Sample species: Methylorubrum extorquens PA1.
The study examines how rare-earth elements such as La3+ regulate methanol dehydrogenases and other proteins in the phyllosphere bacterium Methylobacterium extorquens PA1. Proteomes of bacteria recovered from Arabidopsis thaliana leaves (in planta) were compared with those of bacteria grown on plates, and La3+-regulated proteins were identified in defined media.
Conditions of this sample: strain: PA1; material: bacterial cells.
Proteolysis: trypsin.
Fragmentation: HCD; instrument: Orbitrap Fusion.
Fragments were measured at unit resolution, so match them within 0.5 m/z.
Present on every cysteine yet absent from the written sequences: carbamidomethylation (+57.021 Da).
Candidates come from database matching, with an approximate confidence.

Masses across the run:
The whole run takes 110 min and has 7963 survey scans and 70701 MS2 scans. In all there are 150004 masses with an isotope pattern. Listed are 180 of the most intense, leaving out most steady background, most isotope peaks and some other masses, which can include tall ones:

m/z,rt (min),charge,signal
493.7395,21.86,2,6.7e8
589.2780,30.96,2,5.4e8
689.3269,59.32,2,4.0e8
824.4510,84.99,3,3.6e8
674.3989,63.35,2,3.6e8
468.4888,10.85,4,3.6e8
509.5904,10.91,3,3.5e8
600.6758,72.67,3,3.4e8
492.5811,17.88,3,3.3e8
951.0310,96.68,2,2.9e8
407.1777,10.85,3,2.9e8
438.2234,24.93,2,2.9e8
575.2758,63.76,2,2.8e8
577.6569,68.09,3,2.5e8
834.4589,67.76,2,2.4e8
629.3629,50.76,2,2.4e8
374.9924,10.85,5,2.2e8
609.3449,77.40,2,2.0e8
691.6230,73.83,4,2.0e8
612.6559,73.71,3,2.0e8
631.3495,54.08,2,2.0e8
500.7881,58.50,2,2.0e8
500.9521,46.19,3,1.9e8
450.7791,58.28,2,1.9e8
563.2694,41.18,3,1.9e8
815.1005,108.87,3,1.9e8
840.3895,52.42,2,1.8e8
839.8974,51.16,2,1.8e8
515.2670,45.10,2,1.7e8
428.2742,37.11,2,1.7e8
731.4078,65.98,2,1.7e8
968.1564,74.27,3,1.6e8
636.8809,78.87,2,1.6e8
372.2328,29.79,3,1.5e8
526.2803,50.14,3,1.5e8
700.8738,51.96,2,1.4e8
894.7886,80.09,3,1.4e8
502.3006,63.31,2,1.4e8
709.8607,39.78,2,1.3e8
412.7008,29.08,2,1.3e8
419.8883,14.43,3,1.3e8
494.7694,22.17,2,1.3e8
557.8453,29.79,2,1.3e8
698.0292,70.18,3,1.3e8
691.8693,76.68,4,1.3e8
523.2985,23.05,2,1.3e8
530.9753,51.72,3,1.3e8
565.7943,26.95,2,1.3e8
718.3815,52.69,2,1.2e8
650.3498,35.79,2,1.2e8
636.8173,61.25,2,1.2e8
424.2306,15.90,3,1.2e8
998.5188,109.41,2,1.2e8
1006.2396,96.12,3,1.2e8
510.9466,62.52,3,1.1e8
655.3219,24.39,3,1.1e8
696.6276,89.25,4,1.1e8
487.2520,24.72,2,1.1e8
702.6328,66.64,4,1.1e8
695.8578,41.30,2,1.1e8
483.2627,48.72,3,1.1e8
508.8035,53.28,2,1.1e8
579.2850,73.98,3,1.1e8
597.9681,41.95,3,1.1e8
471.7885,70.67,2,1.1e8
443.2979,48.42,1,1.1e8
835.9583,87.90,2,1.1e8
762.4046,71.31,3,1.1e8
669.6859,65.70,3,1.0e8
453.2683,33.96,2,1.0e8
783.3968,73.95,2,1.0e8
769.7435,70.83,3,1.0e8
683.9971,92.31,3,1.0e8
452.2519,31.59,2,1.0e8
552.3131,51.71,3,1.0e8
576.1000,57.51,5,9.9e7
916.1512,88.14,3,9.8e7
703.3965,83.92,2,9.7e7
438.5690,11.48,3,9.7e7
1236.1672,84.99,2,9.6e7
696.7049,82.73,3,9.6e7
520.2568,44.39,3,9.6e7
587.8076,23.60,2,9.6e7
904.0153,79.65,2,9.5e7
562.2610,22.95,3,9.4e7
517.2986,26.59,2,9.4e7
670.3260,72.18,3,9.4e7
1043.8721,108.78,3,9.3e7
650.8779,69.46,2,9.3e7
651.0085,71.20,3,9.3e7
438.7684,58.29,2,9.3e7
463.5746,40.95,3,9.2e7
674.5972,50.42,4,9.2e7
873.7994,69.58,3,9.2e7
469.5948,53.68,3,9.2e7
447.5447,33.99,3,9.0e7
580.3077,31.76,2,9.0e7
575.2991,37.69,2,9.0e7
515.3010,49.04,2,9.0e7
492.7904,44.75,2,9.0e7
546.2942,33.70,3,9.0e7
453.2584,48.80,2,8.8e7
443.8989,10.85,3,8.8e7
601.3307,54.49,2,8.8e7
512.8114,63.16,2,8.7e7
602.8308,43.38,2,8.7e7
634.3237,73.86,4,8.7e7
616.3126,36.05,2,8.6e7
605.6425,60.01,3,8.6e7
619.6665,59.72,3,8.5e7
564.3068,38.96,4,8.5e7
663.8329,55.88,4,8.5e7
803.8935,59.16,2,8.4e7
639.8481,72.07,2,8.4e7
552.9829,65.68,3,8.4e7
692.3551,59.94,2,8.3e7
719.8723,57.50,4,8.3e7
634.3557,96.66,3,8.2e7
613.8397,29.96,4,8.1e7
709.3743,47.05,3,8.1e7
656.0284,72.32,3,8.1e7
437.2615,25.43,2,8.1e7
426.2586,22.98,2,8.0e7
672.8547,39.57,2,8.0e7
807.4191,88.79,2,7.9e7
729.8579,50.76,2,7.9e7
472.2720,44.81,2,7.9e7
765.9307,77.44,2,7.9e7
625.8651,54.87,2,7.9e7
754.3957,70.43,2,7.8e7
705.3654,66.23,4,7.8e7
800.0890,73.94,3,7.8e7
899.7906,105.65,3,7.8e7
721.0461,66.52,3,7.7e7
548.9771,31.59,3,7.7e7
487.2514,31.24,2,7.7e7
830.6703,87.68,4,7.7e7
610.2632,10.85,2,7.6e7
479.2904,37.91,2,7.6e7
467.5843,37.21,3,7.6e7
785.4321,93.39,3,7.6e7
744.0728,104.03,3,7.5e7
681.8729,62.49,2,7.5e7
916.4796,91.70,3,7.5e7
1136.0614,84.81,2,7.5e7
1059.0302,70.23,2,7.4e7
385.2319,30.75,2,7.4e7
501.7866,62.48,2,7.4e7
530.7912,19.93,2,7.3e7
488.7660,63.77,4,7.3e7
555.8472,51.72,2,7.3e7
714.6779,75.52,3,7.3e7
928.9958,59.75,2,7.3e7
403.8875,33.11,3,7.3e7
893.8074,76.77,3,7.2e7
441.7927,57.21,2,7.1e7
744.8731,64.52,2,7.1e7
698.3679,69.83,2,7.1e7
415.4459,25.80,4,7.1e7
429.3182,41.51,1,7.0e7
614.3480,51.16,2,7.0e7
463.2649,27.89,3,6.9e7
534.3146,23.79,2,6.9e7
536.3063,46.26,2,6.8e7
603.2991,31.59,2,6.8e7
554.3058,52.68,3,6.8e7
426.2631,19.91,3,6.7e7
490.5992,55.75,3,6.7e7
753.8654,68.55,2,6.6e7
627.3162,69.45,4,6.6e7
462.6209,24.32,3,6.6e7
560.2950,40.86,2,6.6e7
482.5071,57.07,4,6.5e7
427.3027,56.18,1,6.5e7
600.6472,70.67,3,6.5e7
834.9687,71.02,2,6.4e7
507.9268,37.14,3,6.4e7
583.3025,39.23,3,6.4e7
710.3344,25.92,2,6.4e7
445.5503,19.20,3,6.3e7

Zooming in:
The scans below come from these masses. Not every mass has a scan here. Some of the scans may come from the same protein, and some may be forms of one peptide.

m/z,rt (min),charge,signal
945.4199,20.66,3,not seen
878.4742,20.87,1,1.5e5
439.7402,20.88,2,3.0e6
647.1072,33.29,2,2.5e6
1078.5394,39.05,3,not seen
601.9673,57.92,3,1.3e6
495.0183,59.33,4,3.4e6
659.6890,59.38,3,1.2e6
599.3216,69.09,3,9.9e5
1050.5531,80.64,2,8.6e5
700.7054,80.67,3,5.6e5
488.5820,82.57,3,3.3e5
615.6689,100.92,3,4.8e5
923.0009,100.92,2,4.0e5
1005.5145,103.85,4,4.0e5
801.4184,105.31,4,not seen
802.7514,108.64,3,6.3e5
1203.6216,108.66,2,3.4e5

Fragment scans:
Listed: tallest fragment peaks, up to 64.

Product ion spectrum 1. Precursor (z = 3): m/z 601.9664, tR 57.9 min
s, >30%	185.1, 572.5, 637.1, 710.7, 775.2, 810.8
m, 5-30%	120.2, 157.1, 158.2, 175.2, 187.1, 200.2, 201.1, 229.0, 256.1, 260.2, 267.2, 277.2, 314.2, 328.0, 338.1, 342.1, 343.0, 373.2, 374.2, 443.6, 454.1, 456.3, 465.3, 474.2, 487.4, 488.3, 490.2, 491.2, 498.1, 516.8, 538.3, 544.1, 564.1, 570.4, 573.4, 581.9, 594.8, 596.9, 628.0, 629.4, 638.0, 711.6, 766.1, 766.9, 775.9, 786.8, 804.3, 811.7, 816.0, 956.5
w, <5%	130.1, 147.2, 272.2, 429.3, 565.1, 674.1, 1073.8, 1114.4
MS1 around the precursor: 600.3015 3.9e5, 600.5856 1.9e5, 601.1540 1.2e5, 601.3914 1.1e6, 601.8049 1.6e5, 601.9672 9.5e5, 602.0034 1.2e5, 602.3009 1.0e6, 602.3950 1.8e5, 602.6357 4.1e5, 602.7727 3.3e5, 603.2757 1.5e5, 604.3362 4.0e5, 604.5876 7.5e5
What it could be:
1. ALAEFEGLSPDEVRDR [99%]
Peaks accounted for:
Imm-F: 120.2
a2 or y1-H2O: 157.1
y1: 175.2
b2: 185.1
b3: 256.1
y2-H2O: 272.2
y5^2: 338.1
y3-NH3: 429.3
y8^2: 487.4
y9^2: 544.1
y10^2: 572.5
y11-H2O^2: 628.0
y11^2: 637.1
y12^2: 710.7
y13-H2O^2: 766.1
y13^2: 775.2
y14^2: 810.8

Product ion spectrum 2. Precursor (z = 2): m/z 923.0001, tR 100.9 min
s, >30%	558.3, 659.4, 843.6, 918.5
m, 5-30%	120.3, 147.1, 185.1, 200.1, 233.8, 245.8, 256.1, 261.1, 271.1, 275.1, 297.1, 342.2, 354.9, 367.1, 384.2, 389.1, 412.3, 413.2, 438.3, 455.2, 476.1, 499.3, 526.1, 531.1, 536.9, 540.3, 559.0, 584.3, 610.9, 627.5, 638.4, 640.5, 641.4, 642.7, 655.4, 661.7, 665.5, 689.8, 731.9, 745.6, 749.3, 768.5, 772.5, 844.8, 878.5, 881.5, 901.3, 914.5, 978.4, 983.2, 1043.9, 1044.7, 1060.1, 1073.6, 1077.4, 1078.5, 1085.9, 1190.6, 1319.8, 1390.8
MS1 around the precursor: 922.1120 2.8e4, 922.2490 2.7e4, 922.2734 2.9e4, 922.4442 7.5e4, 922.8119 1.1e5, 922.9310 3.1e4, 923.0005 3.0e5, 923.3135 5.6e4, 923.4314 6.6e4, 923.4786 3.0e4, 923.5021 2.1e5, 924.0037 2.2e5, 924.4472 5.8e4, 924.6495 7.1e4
What it could be:
1. AAQALAEIYAALTPWQK [99%]
Peaks accounted for:
y1: 147.1
b3: 271.1
y2: 275.1
b4: 342.2
b5-NH3: 438.3
b5: 455.2
b6: 526.1
y4-H2O: 540.3
y4: 558.3
a7: 627.5
b7-NH3: 638.4
y5-H2O: 641.4
b7: 655.4
y5: 659.4
b8: 768.5
y6: 772.5
y7: 843.6
y7 M+1: 844.8
b11: 1073.6
y9: 1077.4
y10: 1190.6
y11: 1319.8
y12: 1390.8

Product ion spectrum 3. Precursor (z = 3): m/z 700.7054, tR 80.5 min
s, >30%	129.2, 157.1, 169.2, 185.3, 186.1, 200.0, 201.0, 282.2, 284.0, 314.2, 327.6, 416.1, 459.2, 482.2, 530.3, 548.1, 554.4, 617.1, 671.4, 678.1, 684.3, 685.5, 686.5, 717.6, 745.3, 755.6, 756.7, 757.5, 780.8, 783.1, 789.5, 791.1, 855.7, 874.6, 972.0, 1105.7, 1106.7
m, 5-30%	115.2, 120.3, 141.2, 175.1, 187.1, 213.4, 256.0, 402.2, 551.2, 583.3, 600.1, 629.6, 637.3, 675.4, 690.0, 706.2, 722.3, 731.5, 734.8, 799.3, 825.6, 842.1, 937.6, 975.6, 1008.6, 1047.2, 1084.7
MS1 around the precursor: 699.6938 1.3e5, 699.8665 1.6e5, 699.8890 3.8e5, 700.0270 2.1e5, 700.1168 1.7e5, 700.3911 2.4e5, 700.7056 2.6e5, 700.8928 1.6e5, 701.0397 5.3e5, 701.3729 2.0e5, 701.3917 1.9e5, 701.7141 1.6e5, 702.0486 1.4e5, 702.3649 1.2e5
What it could be:
1. AQTNAGGAQPVPALFFAGVQR [99%]
Peaks accounted for:
Imm-F: 120.3
y1-H2O: 157.1
y1: 175.1
b2: 200.0
y3: 402.2
y4: 459.2
y5: 530.3
b7-NH3: 583.3
b7: 600.1
b8: 671.4
b9: 799.3
y8: 937.6
y9: 1008.6
y10: 1105.7

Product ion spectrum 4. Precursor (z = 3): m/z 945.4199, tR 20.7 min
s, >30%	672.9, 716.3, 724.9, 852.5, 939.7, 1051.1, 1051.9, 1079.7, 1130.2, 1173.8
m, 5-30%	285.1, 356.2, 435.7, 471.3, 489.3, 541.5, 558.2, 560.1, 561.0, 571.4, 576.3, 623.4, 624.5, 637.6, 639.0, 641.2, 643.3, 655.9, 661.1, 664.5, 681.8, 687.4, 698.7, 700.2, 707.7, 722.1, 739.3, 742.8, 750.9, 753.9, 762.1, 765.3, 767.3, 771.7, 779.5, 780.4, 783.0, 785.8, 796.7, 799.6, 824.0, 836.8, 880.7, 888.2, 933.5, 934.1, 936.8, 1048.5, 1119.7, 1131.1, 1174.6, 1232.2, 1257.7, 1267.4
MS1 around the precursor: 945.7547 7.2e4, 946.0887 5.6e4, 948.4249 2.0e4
What it could be: unassigned

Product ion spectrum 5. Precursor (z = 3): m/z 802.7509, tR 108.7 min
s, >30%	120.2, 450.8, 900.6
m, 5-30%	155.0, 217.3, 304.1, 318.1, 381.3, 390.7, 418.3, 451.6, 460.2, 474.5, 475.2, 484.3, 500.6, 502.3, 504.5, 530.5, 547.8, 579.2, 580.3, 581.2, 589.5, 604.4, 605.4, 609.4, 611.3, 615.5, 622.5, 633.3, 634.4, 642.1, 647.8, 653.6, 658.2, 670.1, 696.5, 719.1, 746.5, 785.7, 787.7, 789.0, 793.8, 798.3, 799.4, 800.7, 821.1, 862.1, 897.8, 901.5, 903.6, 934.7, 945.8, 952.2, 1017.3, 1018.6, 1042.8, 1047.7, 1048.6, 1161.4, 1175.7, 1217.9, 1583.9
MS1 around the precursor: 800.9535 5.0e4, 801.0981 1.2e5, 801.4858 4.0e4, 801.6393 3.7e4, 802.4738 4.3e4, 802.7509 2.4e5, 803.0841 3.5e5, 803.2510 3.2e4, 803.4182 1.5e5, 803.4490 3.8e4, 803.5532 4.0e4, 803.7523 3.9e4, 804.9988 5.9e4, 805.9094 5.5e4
What it could be:
1. FGLPVLAFVDTAGAFPGIEAEER [90%]
Peaks accounted for:
Imm-F: 120.2
y3^2: 217.3
y2: 304.1
b3: 318.1
y8^2: 450.8
y4: 504.5
b10^2: 530.5
b11^2: 581.2
b6-H2O: 609.4
y5: 633.3
y6: 746.5
b16-H2O^2: 793.8
y8: 900.6
y8 M+1: 901.5
b19^2: 952.2
y9: 1047.7
y11: 1175.7

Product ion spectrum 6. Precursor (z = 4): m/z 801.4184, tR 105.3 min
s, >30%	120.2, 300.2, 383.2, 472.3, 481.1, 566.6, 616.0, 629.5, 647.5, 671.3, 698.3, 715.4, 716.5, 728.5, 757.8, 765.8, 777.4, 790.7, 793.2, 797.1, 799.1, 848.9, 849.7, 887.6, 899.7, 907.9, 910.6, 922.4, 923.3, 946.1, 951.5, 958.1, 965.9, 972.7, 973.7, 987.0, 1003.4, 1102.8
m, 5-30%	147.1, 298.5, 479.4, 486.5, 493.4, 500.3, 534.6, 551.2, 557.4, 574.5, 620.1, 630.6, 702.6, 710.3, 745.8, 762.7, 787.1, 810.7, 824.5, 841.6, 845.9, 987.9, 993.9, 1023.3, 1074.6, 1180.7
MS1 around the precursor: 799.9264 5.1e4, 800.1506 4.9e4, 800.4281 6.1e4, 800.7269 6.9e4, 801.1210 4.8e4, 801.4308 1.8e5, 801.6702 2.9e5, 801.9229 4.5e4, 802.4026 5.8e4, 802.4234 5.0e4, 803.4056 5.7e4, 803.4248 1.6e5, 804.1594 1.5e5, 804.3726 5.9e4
What it could be:
1. FGLPVLAFVDTAGAFPGIEAEERGQAEAIAR [90%]
Peaks accounted for:
Imm-F: 120.2
y9^2: 486.5
y16^3: 566.6
b7: 698.3
y21^3 or y13^2: 715.4
y23^3: 787.1
prec-H2O^4: 797.1
y16^2: 848.9
b18^2: 887.6
y17^2: 922.4
y18^2: 958.1
y19^2: 987.0

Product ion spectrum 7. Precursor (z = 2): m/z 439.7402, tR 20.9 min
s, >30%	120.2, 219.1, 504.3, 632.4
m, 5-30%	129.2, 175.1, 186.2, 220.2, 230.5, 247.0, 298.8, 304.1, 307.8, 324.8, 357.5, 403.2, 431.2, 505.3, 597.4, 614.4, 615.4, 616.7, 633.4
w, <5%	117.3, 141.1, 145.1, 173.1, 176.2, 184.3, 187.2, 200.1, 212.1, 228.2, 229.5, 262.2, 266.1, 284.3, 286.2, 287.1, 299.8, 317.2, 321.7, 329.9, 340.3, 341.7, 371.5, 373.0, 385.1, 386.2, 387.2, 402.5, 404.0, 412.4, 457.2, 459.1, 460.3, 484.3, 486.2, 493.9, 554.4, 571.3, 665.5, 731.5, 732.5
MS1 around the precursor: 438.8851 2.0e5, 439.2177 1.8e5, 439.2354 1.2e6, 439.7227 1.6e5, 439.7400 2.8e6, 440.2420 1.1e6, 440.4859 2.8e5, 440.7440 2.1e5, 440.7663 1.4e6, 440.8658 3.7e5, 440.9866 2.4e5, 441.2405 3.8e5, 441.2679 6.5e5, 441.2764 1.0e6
What it could be:
1. FVQTVER [90%]
Peaks accounted for:
y1: 175.1
a2: 219.1
b2: 247.0
y2: 304.1
y5-H2O^2: 307.8
y3: 403.2
y4: 504.3
y4 M+1: 505.3
y5-H2O: 614.4
y5: 632.4
y5 M+1: 633.4

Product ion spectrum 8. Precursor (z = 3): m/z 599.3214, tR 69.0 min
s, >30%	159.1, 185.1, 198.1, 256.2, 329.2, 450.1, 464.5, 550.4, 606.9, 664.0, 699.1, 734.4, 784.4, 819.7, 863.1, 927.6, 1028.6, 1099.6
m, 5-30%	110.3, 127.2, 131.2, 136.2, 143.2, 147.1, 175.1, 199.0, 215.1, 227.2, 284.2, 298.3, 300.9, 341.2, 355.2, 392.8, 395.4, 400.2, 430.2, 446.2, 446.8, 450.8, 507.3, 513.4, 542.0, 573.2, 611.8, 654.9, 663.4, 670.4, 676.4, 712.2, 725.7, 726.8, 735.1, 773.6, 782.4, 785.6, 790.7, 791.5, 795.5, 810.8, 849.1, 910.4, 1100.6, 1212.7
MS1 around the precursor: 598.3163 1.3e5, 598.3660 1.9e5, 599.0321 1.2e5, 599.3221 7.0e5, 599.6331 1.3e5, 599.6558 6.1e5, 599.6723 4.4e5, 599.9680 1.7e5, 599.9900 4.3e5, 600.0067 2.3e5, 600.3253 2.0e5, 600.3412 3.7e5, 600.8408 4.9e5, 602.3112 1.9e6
What it could be:
1. ASGLAALIATHNMDLAAR [99%]
Peaks accounted for:
Imm-H: 110.3
a2: 131.2
b2: 159.1
y1: 175.1
b3-H2O: 198.1
b4: 329.2
b5: 400.2
y4: 430.2
y8^2: 464.5
y10^2: 550.4
y11^2: 606.9
y12^2: 663.4
y6: 676.4
y13^2: 699.1
y14^2: 734.4
y7 or y15^2: 790.7
y16^2: 819.7
y17^2: 863.1
y8: 927.6
y9: 1028.6
y10: 1099.6
y10 M+1: 1100.6
y11: 1212.7

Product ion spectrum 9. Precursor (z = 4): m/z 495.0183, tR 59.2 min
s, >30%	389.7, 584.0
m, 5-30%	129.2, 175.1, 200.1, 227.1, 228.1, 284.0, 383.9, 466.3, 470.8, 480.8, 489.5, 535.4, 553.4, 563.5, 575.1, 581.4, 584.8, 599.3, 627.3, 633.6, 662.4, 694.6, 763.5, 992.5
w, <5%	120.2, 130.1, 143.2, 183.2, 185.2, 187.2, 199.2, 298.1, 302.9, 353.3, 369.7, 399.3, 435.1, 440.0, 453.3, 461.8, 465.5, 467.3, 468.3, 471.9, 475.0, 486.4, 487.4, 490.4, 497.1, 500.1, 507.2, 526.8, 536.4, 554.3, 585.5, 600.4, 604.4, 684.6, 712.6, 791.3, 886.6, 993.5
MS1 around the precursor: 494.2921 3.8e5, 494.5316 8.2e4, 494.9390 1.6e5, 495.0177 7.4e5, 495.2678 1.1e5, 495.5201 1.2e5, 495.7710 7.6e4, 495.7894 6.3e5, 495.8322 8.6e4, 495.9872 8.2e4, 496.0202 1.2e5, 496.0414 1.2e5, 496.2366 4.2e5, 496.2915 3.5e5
What it could be:
1. LGIIDSIVPEATGGAHRDR [99%]
Peaks accounted for:
y1: 175.1
b3: 284.0
y11^3: 389.7
y9^2: 470.8
y14^3: 489.5
y10^2: 535.4
y11-H2O^2 or y11-NH3^2: 575.1
y11^2: 584.0
b6: 599.3
b14^2: 662.4

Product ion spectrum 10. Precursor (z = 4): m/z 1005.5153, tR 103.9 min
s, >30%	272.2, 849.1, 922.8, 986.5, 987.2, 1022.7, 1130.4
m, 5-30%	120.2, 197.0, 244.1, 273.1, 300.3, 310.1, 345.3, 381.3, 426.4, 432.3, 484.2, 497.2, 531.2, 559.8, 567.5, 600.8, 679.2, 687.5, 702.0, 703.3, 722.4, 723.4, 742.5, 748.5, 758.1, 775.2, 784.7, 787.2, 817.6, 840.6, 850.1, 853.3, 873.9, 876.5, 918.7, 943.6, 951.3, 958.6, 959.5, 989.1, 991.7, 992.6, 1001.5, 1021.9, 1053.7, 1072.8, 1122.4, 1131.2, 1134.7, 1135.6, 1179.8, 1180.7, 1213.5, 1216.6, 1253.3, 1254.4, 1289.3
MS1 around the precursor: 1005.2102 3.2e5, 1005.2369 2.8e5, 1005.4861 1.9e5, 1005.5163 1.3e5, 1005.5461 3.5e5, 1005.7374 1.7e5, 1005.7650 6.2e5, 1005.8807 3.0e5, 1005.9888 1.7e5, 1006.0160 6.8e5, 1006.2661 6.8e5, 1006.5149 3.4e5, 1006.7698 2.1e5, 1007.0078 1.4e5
Compared with scan 6, the neutral mass is about 816.39 Da heavier. Shared peaks include scan 6's y16^2, y17^2 and y19^2.
What it could be:
1. LMETADRFGLPVLAFVDTAGAFPGIEAEERGQAEAIAR [90%]
Peaks accounted for:
Imm-F: 120.2
b13^2: 722.4
b14^2: 758.1
b7: 817.6
y16^2: 849.1
y17^2: 922.8
y19^2: 986.5
b18^2: 989.1
y20^2: 1021.9
y21^2: 1072.8
y22^2: 1130.4
b10: 1134.7
y23^2: 1179.8

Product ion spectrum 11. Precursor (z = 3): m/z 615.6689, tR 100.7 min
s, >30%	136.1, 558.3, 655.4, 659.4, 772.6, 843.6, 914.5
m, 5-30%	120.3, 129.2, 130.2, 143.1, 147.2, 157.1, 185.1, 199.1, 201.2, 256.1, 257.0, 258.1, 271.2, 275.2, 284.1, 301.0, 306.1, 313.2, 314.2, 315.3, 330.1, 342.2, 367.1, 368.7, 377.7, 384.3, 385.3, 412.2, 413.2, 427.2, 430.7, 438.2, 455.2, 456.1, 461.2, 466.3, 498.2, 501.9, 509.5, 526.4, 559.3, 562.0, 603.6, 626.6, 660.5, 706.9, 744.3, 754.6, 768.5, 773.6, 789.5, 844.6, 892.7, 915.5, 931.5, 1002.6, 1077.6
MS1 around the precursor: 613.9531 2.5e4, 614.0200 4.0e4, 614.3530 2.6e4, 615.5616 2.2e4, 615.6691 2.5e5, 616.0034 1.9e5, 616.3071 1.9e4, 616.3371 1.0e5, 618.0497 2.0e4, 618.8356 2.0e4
The same neutral mass as scan 2, at another charge and at about the same time. The peaks in common include scan 2's b8, y1, y2, y4, y5, y6, y7 and y9.
What it could be:
1. AAQALAEIYAALTPWQK [99%]
Peaks accounted for:
y1-H2O: 129.2
y1-NH3: 130.2
Imm-Y: 136.1
b2: 143.1
y1: 147.2
b3: 271.2
y2: 275.2
b4: 342.2
b5-NH3: 438.2
y3: 461.2
b9^2: 466.3
b10^2: 501.9
b6: 526.4
y4: 558.3
y4 M+1: 559.3
b7: 655.4
y5: 659.4
b8: 768.5
y6: 772.6
y6 M+1: 773.6
y7: 843.6
y7 M+1: 844.6
y8: 914.5
y8 M+1: 915.5
b9: 931.5
b10: 1002.6
y9: 1077.6

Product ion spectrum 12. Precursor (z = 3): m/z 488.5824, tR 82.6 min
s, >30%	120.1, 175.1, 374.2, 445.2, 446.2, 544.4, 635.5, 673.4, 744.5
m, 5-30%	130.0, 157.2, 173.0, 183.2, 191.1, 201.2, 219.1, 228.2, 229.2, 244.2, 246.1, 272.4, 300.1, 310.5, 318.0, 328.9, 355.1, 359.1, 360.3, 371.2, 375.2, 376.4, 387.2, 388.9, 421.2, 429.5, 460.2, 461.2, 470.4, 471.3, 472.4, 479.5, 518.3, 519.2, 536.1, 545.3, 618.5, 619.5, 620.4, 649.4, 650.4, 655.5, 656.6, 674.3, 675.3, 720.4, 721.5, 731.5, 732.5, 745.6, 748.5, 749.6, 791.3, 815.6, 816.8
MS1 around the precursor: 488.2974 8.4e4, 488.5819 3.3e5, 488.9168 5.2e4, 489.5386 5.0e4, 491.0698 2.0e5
What it could be:
1. FALADMAAEVAQAR [99%]
Peaks accounted for:
Imm-F: 120.1
y1: 175.1
a2: 191.1
b2-H2O: 201.2
b2: 219.1
y2-H2O: 228.2
y2: 246.1
y3: 374.2
y4: 445.2
b5: 518.3
y5: 544.4
y5 M+1: 545.3
b6: 649.4
y6: 673.4
b7: 720.4
b7 M+1: 721.5
y7: 744.5
y7 M+1: 745.6
b8: 791.3

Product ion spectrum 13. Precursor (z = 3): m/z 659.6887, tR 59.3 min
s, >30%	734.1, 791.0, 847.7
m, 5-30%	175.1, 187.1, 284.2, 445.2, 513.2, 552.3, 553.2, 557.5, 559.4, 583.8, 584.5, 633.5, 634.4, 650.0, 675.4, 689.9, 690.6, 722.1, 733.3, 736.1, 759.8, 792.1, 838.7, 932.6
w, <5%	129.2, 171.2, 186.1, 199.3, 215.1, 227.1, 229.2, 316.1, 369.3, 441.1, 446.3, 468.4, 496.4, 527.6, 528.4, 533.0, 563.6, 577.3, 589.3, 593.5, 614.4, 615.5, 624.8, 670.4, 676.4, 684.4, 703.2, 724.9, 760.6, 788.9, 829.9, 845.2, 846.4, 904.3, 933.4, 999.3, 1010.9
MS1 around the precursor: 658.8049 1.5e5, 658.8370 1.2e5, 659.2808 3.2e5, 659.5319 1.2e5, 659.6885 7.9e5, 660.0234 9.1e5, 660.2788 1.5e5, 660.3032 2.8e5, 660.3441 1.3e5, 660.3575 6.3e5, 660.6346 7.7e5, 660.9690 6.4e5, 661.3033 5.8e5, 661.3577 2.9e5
The same neutral mass as scan 9, at another charge and at about the same time. The peaks in common include that scan's b3, y1 and y11^2.
What it could be:
1. LGIIDSIVPEATGGAHRDR [99%]
Peaks accounted for:
b2: 171.2
y1: 175.1
b3: 284.2
y11^2: 583.8
y12^2: 633.5
y13^2: 689.9
y14^2: 733.3
y15^2: 791.0
y16-H2O^2: 838.7
y16^2: 847.7
y18^2: 932.6

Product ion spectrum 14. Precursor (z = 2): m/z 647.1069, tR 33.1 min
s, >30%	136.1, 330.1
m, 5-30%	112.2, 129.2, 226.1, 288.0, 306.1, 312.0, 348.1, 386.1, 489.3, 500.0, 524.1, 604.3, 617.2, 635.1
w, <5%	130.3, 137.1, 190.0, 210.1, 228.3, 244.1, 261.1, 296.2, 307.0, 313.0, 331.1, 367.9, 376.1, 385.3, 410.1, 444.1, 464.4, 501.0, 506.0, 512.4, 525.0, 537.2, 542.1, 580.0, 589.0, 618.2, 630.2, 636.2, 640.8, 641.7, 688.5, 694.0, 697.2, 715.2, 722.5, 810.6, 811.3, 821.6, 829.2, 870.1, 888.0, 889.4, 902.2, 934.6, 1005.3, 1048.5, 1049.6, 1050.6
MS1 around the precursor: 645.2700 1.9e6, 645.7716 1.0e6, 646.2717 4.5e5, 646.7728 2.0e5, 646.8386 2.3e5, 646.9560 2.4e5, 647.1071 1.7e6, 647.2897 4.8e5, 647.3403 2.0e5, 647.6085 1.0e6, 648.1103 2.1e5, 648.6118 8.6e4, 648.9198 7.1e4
What it could be: not identified

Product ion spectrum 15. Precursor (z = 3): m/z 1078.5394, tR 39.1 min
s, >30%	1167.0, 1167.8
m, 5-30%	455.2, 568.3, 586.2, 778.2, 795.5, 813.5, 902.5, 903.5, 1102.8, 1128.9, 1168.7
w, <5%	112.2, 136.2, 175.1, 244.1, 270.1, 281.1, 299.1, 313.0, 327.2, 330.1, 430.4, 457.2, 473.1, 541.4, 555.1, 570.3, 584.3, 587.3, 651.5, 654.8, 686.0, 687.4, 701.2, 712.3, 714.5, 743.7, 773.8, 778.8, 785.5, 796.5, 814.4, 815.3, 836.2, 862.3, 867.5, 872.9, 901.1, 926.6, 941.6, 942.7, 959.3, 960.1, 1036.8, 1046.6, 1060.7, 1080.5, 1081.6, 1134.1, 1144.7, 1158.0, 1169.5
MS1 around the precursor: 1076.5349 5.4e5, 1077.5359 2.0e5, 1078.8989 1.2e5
What it could be: none found

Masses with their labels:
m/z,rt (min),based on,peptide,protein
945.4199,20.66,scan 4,unknown,-
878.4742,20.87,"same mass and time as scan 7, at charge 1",FVQTVER,-
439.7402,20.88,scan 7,FVQTVER,-
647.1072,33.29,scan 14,unknown,-
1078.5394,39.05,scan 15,unknown,-
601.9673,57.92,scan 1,ALAEFEGLSPDEVRDR,accA
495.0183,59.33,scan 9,LGIIDSIVPEATGGAHRDR,accA
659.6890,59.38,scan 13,LGIIDSIVPEATGGAHRDR,accA
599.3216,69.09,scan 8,ASGLAALIATHNMDLAAR,ABC transporter (A0A1S1P696)
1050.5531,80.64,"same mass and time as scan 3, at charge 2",AQTNAGGAQPVPALFFAGVQR,ABC transporter (A0A1S1P696)
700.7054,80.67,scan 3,AQTNAGGAQPVPALFFAGVQR,ABC transporter (A0A1S1P696)
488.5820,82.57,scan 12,FALADMAAEVAQAR,Acyl-CoA dehydrogenase domain protein (B7KQ14)
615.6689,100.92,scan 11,AAQALAEIYAALTPWQK,accA
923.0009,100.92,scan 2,AAQALAEIYAALTPWQK,accA
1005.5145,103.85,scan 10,LMETADRFGLPVLAFVDTAGAFPGIEAEERGQAEAIAR,accA
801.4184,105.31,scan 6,FGLPVLAFVDTAGAFPGIEAEERGQAEAIAR,accA
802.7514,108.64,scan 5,FGLPVLAFVDTAGAFPGIEAEER,accA
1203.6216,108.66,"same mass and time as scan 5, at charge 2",FGLPVLAFVDTAGAFPGIEAEER,accA

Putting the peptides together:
- Scans 1, 2, 5, 6, 9, 10, 11 and 13: 6 peptides of Acetyl-coenzyme A carboxylase carboxyl transferase subunit alpha (accA, A0A1S1P006, Methylorubrum extorquens). These scans cover residues 47-63, 146-183, 261-279 and 293-308 of its 320 residues.
- Scans 3 and 8: 2 peptides of ABC transporter (BK022_09640, A0A1S1P696, Methylorubrum extorquens). These scans cover residues 2-22 and 203-220 of its 236 residues.